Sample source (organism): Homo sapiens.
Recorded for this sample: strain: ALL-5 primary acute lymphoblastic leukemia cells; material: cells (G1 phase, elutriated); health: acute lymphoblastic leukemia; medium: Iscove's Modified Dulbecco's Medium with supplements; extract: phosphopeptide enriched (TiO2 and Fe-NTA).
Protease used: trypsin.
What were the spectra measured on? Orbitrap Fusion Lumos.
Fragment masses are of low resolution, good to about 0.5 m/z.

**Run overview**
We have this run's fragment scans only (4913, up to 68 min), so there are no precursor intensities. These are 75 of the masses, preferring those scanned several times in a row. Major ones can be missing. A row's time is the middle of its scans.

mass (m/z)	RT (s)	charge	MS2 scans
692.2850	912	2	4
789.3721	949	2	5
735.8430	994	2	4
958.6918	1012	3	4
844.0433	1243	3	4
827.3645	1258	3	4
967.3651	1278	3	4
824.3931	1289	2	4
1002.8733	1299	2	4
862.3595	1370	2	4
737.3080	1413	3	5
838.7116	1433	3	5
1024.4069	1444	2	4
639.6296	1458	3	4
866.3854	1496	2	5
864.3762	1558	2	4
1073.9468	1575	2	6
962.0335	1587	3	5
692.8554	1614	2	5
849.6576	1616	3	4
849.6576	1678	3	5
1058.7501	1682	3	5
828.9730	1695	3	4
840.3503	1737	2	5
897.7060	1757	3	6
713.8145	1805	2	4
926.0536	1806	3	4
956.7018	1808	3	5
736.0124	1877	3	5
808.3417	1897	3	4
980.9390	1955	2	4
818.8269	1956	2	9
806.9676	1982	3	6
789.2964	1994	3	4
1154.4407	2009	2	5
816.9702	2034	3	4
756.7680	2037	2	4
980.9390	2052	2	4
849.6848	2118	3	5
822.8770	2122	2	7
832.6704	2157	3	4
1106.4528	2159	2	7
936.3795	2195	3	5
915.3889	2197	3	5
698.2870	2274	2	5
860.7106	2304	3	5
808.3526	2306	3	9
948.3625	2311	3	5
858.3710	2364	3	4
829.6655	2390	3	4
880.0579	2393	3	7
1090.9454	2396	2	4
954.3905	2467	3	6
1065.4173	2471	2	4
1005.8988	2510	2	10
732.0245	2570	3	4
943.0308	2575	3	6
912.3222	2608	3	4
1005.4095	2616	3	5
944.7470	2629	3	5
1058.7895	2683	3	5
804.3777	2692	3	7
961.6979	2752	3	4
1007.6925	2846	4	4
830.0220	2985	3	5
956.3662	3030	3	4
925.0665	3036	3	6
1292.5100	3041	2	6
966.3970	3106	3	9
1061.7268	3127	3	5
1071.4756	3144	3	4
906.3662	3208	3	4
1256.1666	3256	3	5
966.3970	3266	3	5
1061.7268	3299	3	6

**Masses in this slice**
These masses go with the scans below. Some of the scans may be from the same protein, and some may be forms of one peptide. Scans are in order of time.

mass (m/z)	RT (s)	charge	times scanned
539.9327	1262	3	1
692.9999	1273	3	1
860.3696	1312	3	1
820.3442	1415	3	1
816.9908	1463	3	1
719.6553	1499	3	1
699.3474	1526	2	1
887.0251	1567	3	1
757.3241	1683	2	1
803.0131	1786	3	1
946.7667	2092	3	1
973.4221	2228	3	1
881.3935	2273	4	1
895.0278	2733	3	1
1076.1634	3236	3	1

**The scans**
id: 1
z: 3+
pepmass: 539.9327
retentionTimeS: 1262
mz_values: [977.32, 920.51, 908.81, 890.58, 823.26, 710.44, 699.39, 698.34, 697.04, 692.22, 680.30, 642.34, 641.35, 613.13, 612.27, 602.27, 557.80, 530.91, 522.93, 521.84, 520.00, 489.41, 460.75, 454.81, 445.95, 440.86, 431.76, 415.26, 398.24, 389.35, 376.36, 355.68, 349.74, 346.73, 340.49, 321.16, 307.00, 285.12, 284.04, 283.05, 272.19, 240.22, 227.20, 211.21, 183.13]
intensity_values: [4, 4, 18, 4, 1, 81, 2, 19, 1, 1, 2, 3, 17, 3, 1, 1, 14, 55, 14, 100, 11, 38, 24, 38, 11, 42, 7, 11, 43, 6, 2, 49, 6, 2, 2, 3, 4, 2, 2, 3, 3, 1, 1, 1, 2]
Peak assignments: {"y6": 710.44, "y6++": 355.68, "b6++": 398.24, "y9++": 489.41, "b7++": 454.81, "y8++": 460.75, "b5": 698.34, "b7": 908.81, "b4": 641.35, "b7-H2O++": 445.95, "b2": 415.26, "b6-H2O++": 389.35, "y8": 920.51, "b7-H2O": 890.58, "y9": 977.32, "y2": 272.19, "y5": 613.13, "b4 isotope": 642.34, "b5 isotope": 699.39, "y6-H2O++": 346.73, "y6-H3PO4": 612.27}
Match: (tmt)-GQPEGPLPSSS(ph)PR 45%; else (tmt)-GQPEGPLPS(ph)SSPR 40%; else (tmt)-GQPEGPLPSS(ph)SPR 15%
The site of the modification is ambiguous.
From: Tuberin (TSC2, P49815)

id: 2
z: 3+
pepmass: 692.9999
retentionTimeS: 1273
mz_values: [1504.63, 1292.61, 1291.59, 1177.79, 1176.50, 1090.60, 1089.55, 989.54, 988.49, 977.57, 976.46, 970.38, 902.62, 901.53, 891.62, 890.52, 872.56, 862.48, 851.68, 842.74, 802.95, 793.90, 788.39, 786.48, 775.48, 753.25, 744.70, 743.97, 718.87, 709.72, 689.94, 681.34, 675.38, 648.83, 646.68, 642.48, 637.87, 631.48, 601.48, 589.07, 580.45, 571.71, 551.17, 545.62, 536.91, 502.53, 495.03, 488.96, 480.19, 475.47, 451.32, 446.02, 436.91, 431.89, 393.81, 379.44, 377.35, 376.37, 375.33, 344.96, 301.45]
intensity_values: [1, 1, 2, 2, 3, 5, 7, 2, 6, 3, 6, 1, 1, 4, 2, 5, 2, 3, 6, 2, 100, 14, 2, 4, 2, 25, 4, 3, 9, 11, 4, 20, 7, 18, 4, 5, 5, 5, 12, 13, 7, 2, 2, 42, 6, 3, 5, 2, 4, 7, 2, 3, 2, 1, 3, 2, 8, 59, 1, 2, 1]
Peak assignments: {"y1": 376.37, "b9++": 545.62, "b14-H3PO4++": 753.25, "b10++": 589.07, "y4-H3PO4": 601.48, "b13-H2O++": 709.72, "y1 isotope": 377.35, "y2": 475.47, "b9": 1089.55, "b15++": 851.68, "b8": 976.46, "y7": 988.49, "y3": 642.48, "y7-H3PO4": 890.52, "b9 isotope": 1090.60, "y7++": 495.03, "y5": 786.48, "b11++": 646.68, "y6": 901.53, "b12++": 689.94, "b8 isotope": 977.57, "y7-H3PO4++": 446.02, "b7": 862.48, "y5++": 393.81, "b10": 1176.50, "b8++": 488.96, "y5-H3PO4++": 344.96, "b6": 775.48, "y7-H3PO4 isotope": 891.62, "y7 isotope": 989.54, "b11": 1291.59, "b14-H3PO4": 1504.63, "b11 isotope": 1292.61, "y6 isotope": 902.62}
Match: (tmt)-TGNESGSNLSDSGS(ph)VK(tmt) 95%
From: CAP-Gly domain-containing linker protein 2 (CLIP2, Q9UDT6)

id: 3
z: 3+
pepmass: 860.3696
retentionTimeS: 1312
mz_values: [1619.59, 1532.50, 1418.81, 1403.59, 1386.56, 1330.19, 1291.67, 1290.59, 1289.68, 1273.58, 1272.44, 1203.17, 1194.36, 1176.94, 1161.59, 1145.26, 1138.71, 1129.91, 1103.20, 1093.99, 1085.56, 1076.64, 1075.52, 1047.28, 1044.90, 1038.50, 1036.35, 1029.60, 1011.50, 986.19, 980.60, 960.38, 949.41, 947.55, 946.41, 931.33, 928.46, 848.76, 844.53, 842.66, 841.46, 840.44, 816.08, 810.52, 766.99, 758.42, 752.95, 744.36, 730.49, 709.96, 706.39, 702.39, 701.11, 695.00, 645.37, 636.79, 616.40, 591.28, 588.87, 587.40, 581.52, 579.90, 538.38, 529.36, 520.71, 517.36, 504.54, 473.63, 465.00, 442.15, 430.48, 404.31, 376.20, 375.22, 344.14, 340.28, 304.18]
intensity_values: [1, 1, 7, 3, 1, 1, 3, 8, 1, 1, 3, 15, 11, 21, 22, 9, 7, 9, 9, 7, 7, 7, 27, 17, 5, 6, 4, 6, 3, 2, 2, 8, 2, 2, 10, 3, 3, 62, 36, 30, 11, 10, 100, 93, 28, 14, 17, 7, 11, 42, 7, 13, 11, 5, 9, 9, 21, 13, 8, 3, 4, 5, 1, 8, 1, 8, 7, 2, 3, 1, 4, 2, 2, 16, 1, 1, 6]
Peak assignments: {"b13++": 810.52, "b11++": 709.96, "b12++": 766.99, "b8": 1075.52, "y10": 1161.59, "b4": 616.40, "y13++": 752.95, "y9": 1047.28, "y3": 375.22, "b20++": 1203.17, "y12++": 702.39, "y5": 591.28, "b11-H2O++": 701.11, "b6-H2O": 841.46, "b5": 730.49, "b7 or b16-H3PO4++": 946.41, "y11++": 645.37, "b18++": 1103.20, "b9++": 588.87, "y8": 960.38, "b3": 517.36, "b10": 1290.59, "b8 isotope": 1076.64, "b18-H2O++": 1093.99, "y6": 706.39, "b19++": 1138.71, "b11": 1418.81, "y2": 304.18, "b17++": 1038.50, "y10++": 581.52, "y12": 1403.59, "b10 isotope": 1291.67, "y9-H3PO4": 949.41, "b2": 404.31}
Match: (tmt)-SSLVNESETNQNSSS(ph)DSEAER 60%; else (tmt)-SSLVNESETNQNSS(ph)SDSEAER 35%
The site of the modification is ambiguous.
From: Transcription factor 7-like 2 (TCF7L2, Q9NQB0)

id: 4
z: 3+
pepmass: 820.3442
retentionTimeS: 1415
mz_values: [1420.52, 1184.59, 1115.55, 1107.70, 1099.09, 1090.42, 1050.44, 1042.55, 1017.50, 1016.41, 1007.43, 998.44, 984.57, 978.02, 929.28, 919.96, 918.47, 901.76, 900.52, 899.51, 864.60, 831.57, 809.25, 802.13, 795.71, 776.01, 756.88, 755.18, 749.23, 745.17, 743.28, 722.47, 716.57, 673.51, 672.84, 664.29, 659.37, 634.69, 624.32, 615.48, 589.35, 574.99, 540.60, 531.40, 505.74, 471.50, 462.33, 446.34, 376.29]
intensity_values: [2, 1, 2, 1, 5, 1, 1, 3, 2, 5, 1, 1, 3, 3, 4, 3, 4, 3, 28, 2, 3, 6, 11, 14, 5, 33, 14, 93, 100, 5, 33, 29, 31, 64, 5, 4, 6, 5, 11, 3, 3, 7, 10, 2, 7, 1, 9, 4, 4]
Peak assignments: {"b10++": 722.47, "b11-H2O++": 756.88, "b8-H3PO4++": 540.60, "b6++": 462.33, "y2": 505.74, "y5-H3PO4": 831.57, "y15-H3PO4++": 1016.41, "y3": 634.69, "b14-H3PO4++": 929.28, "b2": 446.34, "b13-H3PO4++": 864.60, "b15++": 1042.55, "b14++": 978.02}
Match: (tmt)-TDAYSRS(ph)SS(ph)VSS(ph)QEEK(tmt) 20%; else (tmt)-TDAYSRSS(ph)S(ph)VSS(ph)QEEK(tmt) 15%; else (tmt)-TDAYSRS(ph)SS(ph)VS(ph)SQEEK(tmt) 15%; else (tmt)-TDAYS(ph)RSSS(ph)VSS(ph)QEEK(tmt) 10%
The site of the modification is ambiguous.
From: Tuberin (TSC2, P49815), if the peptide is right

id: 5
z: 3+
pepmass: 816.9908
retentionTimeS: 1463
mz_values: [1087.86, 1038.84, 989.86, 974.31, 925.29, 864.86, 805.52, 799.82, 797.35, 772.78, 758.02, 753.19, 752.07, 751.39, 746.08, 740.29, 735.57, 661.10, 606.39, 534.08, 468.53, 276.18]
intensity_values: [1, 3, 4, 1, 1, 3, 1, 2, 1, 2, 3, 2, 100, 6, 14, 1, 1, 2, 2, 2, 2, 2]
Peak assignments: {"b11-H3PO4++": 752.07, "b10++": 758.02, "b16-H3PO4++": 1038.84, "b3": 606.39, "y9++": 534.08}
Match: (tmt)-NFDEES(ph)NAS(ph)MSTARDETR 55%; else (tmt)-NFDEES(ph)NASMS(ph)TARDETR 15%; else (tmt)-NFDEES(ph)NASMST(ph)ARDETR 5%; else (tmt)-NFDEESNAS(ph)MS(ph)TARDETR 5%
The site of the modification is ambiguous.
From: Chromodomain-helicase-DNA-binding protein 7 (CHD7, Q9P2D1)

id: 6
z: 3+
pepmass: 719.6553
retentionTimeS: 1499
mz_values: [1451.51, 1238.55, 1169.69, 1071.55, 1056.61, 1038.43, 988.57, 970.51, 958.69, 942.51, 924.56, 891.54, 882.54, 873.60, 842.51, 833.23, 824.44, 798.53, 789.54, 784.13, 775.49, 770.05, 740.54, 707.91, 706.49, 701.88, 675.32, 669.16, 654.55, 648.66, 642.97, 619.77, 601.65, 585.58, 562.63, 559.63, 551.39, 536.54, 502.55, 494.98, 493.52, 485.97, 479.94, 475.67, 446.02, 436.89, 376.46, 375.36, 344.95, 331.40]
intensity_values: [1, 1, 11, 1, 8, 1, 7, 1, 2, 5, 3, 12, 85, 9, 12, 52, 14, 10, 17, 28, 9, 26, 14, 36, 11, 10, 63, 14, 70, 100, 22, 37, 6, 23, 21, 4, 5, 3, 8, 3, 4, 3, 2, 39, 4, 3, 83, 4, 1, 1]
Compared with scan 2, the neutral mass is about 79.97 Da heavier. The peaks in common include scan 2's y1, y2, y7 and y7++. Shifted by that mass, divided by the ion's charge: scan 2's b7 to 942.51, b8 to 1056.61, b9 to 1169.69, b9++ to 585.58, b15++ to 891.54.
Peak assignments: {"b15-H2O++": 882.54, "y1": 376.46, "b14-H2O++": 833.23, "y2": 475.67, "y4": 619.77, "b12++": 770.05, "b9++": 585.58, "y10-H2O++": 642.97, "y3": 562.63, "b13-H2O++": 789.54, "b10++": 669.16, "b15++": 891.54, "b9": 1169.69, "y5": 706.49, "b5 or b13++": 798.53, "b8": 1056.61, "y7": 988.57, "y4-H2O": 601.65, "b7": 942.51, "y8++": 551.39, "y9-H3PO4++": 559.63, "y7-H3PO4++": 446.02, "b9-H3PO4++": 536.54, "y7++": 494.98, "b7-H2O": 924.56, "b8-H3PO4": 958.69, "b1": 331.40}
Match: (tmt)-TGNES(ph)GSNLS(ph)DSGSVK(tmt) 55%; else (tmt)-TGNESGS(ph)NLS(ph)DSGSVK(tmt) 35%
The site of the modification is ambiguous.
From: CAP-Gly domain-containing linker protein 2 (CLIP2, Q9UDT6)

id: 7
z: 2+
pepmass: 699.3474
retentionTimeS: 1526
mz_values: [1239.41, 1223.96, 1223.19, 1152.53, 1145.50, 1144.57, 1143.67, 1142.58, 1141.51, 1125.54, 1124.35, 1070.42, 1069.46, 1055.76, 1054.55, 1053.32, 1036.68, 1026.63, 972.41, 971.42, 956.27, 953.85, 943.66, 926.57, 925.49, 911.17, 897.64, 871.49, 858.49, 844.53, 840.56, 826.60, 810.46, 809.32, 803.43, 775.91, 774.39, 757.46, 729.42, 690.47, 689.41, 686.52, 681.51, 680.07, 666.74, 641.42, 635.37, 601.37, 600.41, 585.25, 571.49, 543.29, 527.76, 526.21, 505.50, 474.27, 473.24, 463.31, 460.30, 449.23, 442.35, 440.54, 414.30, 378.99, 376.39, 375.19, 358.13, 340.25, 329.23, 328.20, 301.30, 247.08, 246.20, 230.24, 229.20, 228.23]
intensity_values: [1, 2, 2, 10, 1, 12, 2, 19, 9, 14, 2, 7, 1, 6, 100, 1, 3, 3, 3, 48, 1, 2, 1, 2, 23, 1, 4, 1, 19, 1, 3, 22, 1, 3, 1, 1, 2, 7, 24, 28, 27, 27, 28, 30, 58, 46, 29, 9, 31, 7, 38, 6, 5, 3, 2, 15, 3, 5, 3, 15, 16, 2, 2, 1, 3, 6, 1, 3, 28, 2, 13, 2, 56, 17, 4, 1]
Peak assignments: {"b8-H3PO4": 1054.55, "y2": 246.20, "y9-H3PO4": 971.42, "y5": 641.42, "b3": 571.49, "y6-H3PO4": 600.41, "prec-H2O++": 690.47, "b1": 329.23, "y7-H3PO4": 729.42, "b7-H3PO4": 925.49, "b6-H3PO4": 826.60, "y8-H3PO4": 858.49, "b2": 442.35, "y4": 474.27, "b9-H3PO4": 1125.54, "a1": 301.30, "b8": 1152.53, "y6-H3PO4 isotope": 601.37, "b5": 757.46, "y3": 375.19, "y5-H3PO4": 543.29, "y2-NH3": 229.20, "y7-H2O": 809.32, "y9-H3PO4 isotope": 972.41, "y9-H2O++": 526.21, "b7-H3PO4 isotope": 926.57, "y7-H2O isotope": 810.46}
Match: (tmt)-VLEEGS(ph)VEAR 99%
From: Coiled-coil domain-containing protein 124 (CCDC124, Q96CT7)

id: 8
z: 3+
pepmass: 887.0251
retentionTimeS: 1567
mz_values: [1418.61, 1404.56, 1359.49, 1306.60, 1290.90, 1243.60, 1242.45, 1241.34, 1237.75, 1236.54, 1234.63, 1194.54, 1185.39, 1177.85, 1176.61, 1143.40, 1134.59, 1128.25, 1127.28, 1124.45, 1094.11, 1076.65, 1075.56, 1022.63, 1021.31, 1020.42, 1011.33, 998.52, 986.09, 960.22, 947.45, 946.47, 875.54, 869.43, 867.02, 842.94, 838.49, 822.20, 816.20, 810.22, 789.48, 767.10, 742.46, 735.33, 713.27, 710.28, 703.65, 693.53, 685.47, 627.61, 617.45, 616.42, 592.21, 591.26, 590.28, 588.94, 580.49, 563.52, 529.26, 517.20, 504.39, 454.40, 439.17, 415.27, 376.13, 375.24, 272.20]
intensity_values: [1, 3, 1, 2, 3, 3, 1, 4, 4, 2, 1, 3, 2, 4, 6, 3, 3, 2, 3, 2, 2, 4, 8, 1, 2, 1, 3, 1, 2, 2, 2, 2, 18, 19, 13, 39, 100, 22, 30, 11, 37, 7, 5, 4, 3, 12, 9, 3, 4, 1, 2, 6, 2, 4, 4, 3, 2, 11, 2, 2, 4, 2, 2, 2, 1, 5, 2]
Peak assignments: {"b11++": 710.28, "b13++": 810.22, "b8": 1075.56, "b12++": 767.10, "b9": 1176.61, "b4": 616.42, "y3": 375.24, "y12++": 742.46, "y10": 1241.34, "y11++": 685.47, "y5": 591.26, "b8 isotope": 1076.65, "y4": 504.39, "y9": 1127.28, "y12-H3PO4++": 693.53, "y10-H3PO4": 1143.40, "b18-H3PO4++": 1094.11, "b7": 946.47, "b4 isotope": 617.45, "b3": 517.20, "y5 isotope": 592.21, "y9 isotope": 1128.25, "b7 isotope": 947.45, "y3 isotope": 376.13, "y10 isotope": 1242.45}
Match: (tmt)-SSLVNESETNQNSS(ph)S(ph)DSEAER 35%; else (tmt)-SSLVNESETNQNS(ph)SS(ph)DSEAER 30%; else (tmt)-SSLVNESETNQNS(ph)S(ph)SDSEAER 25%
The site of the modification is ambiguous.
From: Transcription factor 7-like 2 (TCF7L2, Q9NQB0)

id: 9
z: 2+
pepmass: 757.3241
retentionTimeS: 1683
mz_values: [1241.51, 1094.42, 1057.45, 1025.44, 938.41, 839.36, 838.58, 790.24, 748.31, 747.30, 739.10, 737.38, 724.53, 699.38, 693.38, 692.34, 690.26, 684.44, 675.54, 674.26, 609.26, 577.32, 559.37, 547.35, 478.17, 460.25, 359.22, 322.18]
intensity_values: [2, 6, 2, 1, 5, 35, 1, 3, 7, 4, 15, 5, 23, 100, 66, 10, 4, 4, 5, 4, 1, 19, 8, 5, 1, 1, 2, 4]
Peak assignments: {"b5": 839.36, "b4": 724.53, "y5-H3PO4": 577.32, "y6-H3PO4": 692.34, "prec-H2O++": 748.31, "b8-H3PO4": 1094.42, "b6": 938.41, "y2": 322.18, "y6": 790.24, "b9-H3PO4": 1241.51, "b1": 359.22, "y9-H3PO4": 1057.45, "y4-H3PO4": 478.17, "b7": 1025.44, "b3": 609.26}
Match: (tmt)-ESYDDVSS(ph)FR 95%
From: Probable rRNA-processing protein EBP2 (EBNA1BP2, Q99848)

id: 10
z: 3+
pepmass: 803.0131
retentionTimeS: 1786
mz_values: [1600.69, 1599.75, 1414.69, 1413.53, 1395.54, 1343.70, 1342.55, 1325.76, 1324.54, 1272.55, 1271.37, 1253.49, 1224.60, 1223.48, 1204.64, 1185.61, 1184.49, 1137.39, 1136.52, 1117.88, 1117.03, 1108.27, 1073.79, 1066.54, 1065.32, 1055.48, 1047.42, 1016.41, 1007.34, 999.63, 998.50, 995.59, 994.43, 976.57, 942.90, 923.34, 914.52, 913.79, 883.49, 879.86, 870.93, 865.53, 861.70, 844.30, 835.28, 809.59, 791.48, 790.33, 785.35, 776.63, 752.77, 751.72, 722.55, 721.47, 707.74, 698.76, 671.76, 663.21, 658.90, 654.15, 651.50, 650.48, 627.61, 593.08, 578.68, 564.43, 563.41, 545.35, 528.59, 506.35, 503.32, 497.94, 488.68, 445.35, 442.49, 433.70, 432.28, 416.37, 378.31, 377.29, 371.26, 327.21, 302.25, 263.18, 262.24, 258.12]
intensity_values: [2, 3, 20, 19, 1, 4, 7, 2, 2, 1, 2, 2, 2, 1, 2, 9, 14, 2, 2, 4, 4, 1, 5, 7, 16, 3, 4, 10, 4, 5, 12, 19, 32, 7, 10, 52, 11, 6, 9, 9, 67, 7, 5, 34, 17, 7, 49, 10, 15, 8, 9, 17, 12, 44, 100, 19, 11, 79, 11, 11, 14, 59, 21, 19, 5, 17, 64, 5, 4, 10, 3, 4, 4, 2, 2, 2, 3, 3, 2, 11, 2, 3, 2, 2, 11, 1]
Peak assignments: {"b12++": 707.74, "b11-H2O++": 663.21, "y5": 563.41, "y6": 650.48, "b16++": 923.34, "b13-H2O++": 791.48, "y7": 721.47, "b14++": 844.30, "y9": 994.43, "b10-H2O++": 627.61, "b12 isotope": 1414.69, "y9 isotope": 995.59, "b9++": 593.08, "b12": 1413.53, "b13-H3PO4++": 751.72, "y5 isotope": 564.43, "y10": 1065.32, "b6-H3PO4": 785.35, "y6 isotope": 651.50, "b9": 1184.49, "b7": 998.50, "y7 isotope": 722.55, "b11++": 671.76, "y2": 262.24, "y3": 377.29, "b18++": 1016.41, "y4": 506.35, "y8-H2O": 790.33, "b17-H2O++ or b17-NH3++": 942.90, "b9 isotope": 1185.61, "b15++": 879.86, "b6": 883.49, "b6-H2O": 865.53, "b11": 1342.55, "y9-H2O": 976.57, "b19++": 1073.79, "b7 isotope": 999.63, "y5-H2O": 545.35, "b11 isotope": 1343.70, "y9++": 497.94, "b20++": 1117.03, "y10-H2O": 1047.42, "b8": 1055.48, "b13": 1599.75, "b11-H2O": 1324.54, "b13 isotope": 1600.69, "y11": 1136.52, "y3 isotope": 378.31, "b2": 445.35, "y12": 1223.48}
Match: (tmt)-SQS(ph)GTLDGESAAWSASGEDSR 80%; else (tmt)-S(ph)QSGTLDGESAAWSASGEDSR 10%; else (tmt)-SQSGT(ph)LDGESAAWSASGEDSR 5%
The site of the modification is ambiguous.
From: Tuberin (TSC2, P49815)

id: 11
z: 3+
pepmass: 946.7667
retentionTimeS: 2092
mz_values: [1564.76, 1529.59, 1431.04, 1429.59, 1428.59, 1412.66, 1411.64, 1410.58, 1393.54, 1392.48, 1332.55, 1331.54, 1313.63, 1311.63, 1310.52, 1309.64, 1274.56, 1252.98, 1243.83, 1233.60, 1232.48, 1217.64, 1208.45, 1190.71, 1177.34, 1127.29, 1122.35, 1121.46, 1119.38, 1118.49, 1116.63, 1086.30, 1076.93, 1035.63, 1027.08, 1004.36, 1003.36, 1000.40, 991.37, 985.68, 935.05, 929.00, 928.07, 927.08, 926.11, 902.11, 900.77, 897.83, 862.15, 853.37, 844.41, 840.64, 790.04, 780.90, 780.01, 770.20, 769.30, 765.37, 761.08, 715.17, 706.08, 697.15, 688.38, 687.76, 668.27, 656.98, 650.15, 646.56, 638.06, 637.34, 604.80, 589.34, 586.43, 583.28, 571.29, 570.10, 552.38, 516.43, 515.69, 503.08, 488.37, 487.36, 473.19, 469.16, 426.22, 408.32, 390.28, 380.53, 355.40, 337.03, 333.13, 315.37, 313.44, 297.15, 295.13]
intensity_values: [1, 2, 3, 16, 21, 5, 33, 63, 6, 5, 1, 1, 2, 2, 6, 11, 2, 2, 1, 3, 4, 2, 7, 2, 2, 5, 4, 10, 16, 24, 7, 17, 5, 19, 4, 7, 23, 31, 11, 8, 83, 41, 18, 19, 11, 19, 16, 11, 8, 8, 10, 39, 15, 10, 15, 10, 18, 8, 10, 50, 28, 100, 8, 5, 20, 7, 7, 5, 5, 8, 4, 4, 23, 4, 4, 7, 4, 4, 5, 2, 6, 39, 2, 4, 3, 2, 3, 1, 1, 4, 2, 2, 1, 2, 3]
Peak assignments: {"b10": 1410.58, "y14++": 715.17, "y5": 487.36, "y8": 840.64, "b10 isotope": 1411.64, "b16++": 1000.40, "y14-H2O++ or b10++": 706.08, "y9": 1003.36, "b3": 586.43, "y14": 1428.59, "y6": 668.27, "b17++": 1035.63, "y7": 769.30, "b18++": 1086.30, "y14 isotope": 1429.59, "b9": 1309.64, "b7": 1121.46, "y7 isotope": 770.20, "b14++": 862.15, "y15++": 765.37, "b8": 1208.45, "y9 isotope": 1004.36, "y10": 1116.63, "b10-NH3": 1393.54, "y5 isotope": 488.37, "b9 isotope": 1310.52, "y12++": 638.06, "b7 isotope": 1122.35, "y5-H2O": 469.16, "y4": 390.28, "b2": 473.19, "y12": 1274.56, "y15": 1529.59, "y13 isotope": 1332.55, "y13": 1331.54, "b12": 1564.76}
Match: (tmt)-DQLPDC(cam)YSTTPGGTLYATT(ph)PGGTR 98%
From: Eukaryotic translation initiation factor 4E-binding protein 3 (EIF4EBP3, O60516)

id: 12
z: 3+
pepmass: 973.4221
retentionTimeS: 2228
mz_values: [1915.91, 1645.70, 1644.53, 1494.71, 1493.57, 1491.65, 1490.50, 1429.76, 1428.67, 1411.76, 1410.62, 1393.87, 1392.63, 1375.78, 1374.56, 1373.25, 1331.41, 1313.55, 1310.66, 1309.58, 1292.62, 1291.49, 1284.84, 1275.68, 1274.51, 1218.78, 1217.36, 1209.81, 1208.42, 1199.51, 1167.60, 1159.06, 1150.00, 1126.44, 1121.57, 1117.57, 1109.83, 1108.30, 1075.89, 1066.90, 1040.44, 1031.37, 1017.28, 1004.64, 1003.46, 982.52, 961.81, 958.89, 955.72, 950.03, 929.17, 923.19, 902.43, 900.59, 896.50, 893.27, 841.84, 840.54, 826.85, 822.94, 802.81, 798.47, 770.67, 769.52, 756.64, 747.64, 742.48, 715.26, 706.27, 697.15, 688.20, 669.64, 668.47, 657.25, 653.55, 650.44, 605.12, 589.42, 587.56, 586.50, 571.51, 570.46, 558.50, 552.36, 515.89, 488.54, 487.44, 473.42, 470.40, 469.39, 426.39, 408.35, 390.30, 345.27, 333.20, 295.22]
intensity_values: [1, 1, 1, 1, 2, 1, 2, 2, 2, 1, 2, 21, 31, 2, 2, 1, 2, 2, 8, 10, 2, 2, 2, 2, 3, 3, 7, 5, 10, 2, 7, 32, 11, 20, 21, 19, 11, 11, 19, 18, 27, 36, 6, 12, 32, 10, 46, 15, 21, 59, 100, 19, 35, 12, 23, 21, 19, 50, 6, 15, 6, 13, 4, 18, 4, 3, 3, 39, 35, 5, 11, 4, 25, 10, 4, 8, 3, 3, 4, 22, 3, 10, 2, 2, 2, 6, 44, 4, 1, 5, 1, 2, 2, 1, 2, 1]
Relative to scan 11, this peptide measures about 79.97 Da heavier. Recurring here: scan 11's y4, y5, y6, y7, y8, y9, y14 and y14++. Shifted by that mass, divided by the ion's charge: that scan's b16++ to 1040.44, b17++ to 1075.89, b18++ to 1126.44.
Peak assignments: {"y8": 840.54, "y5": 487.44, "y14++": 715.26, "b16-H2O++": 1031.37, "y9": 1003.46, "b10-H3PO4": 1392.63, "b16++": 1040.44, "y6": 668.47, "b3": 586.50, "b7": 1121.57, "b14-H2O++": 893.27, "b18++": 1126.44, "b17++": 1075.89, "b17-H2O++": 1066.90, "y7": 769.52, "b12++": 822.94, "b15++": 958.89, "b5": 798.47, "y9 isotope": 1004.64, "y20-H2O++": 1109.83, "y6-H3PO4": 570.46, "y6-H2O": 650.44, "y5 isotope": 488.54, "b13-H3PO4++": 802.81, "y5-H2O": 469.39, "y6 isotope": 669.64, "y7 isotope": 770.67, "y15-H3PO4++": 756.64, "b3 isotope": 587.56, "b2": 473.42, "y6-H3PO4 isotope": 571.51, "y8-H3PO4": 742.48, "b21-H2O++": 1284.84, "y4": 390.30, "y14": 1428.67, "a3": 558.50, "y14 isotope": 1429.76, "y5-H2O isotope": 470.40, "b15": 1915.91}
Match: (tmt)-DQLPDC(cam)YSTT(ph)PGGTLYATT(ph)PGGTR 90%
From: Eukaryotic translation initiation factor 4E-binding protein 3 (EIF4EBP3, O60516)

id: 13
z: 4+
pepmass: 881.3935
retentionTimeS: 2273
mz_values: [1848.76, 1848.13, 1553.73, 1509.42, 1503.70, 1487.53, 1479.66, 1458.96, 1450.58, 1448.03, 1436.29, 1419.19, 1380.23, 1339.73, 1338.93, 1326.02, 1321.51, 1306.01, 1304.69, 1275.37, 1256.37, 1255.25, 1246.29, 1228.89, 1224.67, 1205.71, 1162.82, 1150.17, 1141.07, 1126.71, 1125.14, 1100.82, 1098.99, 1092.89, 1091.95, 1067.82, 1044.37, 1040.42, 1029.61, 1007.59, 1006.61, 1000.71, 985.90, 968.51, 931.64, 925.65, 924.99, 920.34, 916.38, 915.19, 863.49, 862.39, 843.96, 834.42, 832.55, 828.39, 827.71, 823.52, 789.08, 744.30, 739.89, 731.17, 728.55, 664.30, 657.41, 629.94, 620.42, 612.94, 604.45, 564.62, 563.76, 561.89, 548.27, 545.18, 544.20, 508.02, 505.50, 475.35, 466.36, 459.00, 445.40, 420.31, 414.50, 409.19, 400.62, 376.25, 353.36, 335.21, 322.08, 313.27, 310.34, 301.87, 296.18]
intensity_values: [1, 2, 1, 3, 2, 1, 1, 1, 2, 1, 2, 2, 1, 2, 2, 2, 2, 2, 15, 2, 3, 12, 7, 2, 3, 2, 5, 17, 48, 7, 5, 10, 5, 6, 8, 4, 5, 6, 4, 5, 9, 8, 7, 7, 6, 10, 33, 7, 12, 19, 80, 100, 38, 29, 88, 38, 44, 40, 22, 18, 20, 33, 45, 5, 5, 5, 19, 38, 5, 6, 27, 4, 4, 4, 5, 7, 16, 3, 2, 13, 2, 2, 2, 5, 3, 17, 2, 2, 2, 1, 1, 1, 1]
Peak assignments: -
Match: no reliable match

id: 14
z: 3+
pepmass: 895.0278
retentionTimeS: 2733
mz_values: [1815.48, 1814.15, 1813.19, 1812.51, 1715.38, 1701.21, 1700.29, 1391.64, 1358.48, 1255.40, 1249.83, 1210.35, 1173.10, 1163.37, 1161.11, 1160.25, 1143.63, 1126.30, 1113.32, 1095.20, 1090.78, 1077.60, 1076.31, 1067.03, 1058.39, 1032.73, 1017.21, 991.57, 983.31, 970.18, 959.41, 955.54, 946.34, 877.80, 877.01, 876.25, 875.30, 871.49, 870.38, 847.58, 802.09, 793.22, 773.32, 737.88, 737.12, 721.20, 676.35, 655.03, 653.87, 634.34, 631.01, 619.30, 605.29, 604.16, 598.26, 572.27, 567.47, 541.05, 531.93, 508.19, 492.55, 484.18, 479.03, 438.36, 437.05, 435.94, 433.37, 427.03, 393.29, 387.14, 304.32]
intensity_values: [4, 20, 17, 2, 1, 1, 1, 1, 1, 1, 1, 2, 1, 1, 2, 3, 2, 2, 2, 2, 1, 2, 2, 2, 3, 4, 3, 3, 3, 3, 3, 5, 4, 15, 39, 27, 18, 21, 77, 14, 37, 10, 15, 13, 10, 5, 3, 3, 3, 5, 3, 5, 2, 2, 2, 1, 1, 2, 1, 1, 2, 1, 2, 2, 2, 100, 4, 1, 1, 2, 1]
Peak assignments: {"y7++": 435.94, "y7": 870.38, "b12-H3PO4++": 802.09, "y7 isotope": 871.49, "y6": 773.32, "b11-H3PO4++": 737.12, "b4": 634.34, "b15-H3PO4++": 955.54, "y4": 619.30, "y3": 433.37, "y8": 983.31, "b8": 1160.25, "y5": 676.35, "y10-H2O++": 605.29, "b8 isotope": 1161.11, "y8++": 492.55, "b10-H3PO4": 1358.48}
Match: (tmt)-YAGLDDT(ph)DS(ph)EDELPPGWEER 95%
From: WW domain-containing oxidoreductase (WWOX, Q9NZC7)

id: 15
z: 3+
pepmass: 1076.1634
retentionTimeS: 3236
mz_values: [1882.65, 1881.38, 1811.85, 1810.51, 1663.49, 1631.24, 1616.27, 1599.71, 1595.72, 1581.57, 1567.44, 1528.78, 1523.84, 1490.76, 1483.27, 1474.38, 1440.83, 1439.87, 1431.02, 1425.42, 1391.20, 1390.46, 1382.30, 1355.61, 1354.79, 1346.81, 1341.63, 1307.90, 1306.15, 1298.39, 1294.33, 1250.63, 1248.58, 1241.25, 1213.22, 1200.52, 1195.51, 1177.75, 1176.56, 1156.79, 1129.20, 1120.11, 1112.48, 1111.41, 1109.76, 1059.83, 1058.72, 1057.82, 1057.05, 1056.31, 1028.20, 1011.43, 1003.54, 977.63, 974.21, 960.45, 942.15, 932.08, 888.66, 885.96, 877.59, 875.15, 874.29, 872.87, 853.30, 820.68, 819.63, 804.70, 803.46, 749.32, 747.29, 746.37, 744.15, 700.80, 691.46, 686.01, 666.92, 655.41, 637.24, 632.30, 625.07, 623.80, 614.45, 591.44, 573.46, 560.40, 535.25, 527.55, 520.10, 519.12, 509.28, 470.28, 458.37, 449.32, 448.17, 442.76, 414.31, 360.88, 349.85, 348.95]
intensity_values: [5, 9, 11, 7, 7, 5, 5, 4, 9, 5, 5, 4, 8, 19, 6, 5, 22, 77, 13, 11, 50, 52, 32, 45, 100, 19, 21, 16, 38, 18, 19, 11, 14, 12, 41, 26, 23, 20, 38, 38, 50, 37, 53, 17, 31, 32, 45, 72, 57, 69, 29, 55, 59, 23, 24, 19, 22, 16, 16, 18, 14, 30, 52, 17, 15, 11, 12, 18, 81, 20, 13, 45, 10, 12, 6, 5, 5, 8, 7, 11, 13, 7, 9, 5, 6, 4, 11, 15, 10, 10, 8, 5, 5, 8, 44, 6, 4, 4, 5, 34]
Peak assignments: {"b24++": 1354.79, "y8": 803.46, "b26++": 1439.87, "y10": 1003.54, "b19++": 1112.48, "y9": 874.29, "b25++": 1390.46, "y7": 746.37, "y4": 448.17, "y3": 348.95, "y9 isotope": 875.15, "b18-H3PO4++": 1028.20, "b9-H3PO4 or y24-H2O++": 1195.51, "b25-H3PO4++": 1341.63, "b23++": 1298.39, "b3": 625.07, "y7 isotope": 747.29, "b22++": 1241.25, "y6": 632.30, "y5": 519.12, "y6-H2O": 614.45, "y4 isotope": 449.32, "b11": 1523.84, "b14": 1810.51, "b27++": 1483.27, "y12++": 573.46, "b27-H2O++": 1474.38, "b2": 458.37}
Match: (tmt)-LDS(ph)PPPS(ph)PITEASEAAEAAEAGNLAVSSR 90%
From: 182 kDa tankyrase-1-binding protein (TNKS1BP1, Q9C0C2)

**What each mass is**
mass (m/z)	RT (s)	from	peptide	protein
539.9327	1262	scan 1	(tmt)-GQPEGPLPSSS(ph)PR (site uncertain)	TSC2
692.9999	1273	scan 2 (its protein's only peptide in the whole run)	(tmt)-TGNESGSNLSDSGS(ph)VK(tmt)	CLIP2 (rests on one peptide)
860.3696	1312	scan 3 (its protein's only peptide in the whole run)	(tmt)-SSLVNESETNQNSSS(ph)DSEAER (site uncertain)	TCF7L2 (rests on one peptide)
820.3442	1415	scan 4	(tmt)-TDAYSRS(ph)SS(ph)VSS(ph)QEEK(tmt) (only a guess)	TSC2, if the peptide is right
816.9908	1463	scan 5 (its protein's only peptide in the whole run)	(tmt)-NFDEES(ph)NAS(ph)MSTARDETR (site uncertain)	CHD7 (rests on one peptide)
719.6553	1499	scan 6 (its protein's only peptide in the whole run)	(tmt)-TGNES(ph)GSNLS(ph)DSGSVK(tmt) (site uncertain)	CLIP2 (rests on one peptide)
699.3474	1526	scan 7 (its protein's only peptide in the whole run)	(tmt)-VLEEGS(ph)VEAR	CCDC124 (rests on one peptide)
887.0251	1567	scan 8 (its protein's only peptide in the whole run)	(tmt)-SSLVNESETNQNSS(ph)S(ph)DSEAER (site uncertain)	TCF7L2 (rests on one peptide)
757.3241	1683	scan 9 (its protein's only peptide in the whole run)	(tmt)-ESYDDVSS(ph)FR	EBNA1BP2 (rests on one peptide)
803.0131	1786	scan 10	(tmt)-SQS(ph)GTLDGESAAWSASGEDSR (site uncertain)	TSC2
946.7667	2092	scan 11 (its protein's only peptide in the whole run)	(tmt)-DQLPDC(cam)YSTTPGGTLYATT(ph)PGGTR	EIF4EBP3 (rests on one peptide)
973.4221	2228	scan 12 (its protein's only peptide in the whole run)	(tmt)-DQLPDC(cam)YSTT(ph)PGGTLYATT(ph)PGGTR	EIF4EBP3 (rests on one peptide)
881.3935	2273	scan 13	unknown	-
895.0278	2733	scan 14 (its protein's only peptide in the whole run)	(tmt)-YAGLDDT(ph)DS(ph)EDELPPGWEER	WWOX (rests on one peptide)
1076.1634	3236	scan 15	(tmt)-LDS(ph)PPPS(ph)PITEASEAAEAAEAGNLAVSSR	TNKS1BP1

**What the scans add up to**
- Scans 1 and 10: 2 peptides of Tuberin (TSC2, P49815). These scans cover residues 1418-1451 of its 1807 residues. Scan 4 may belong here too.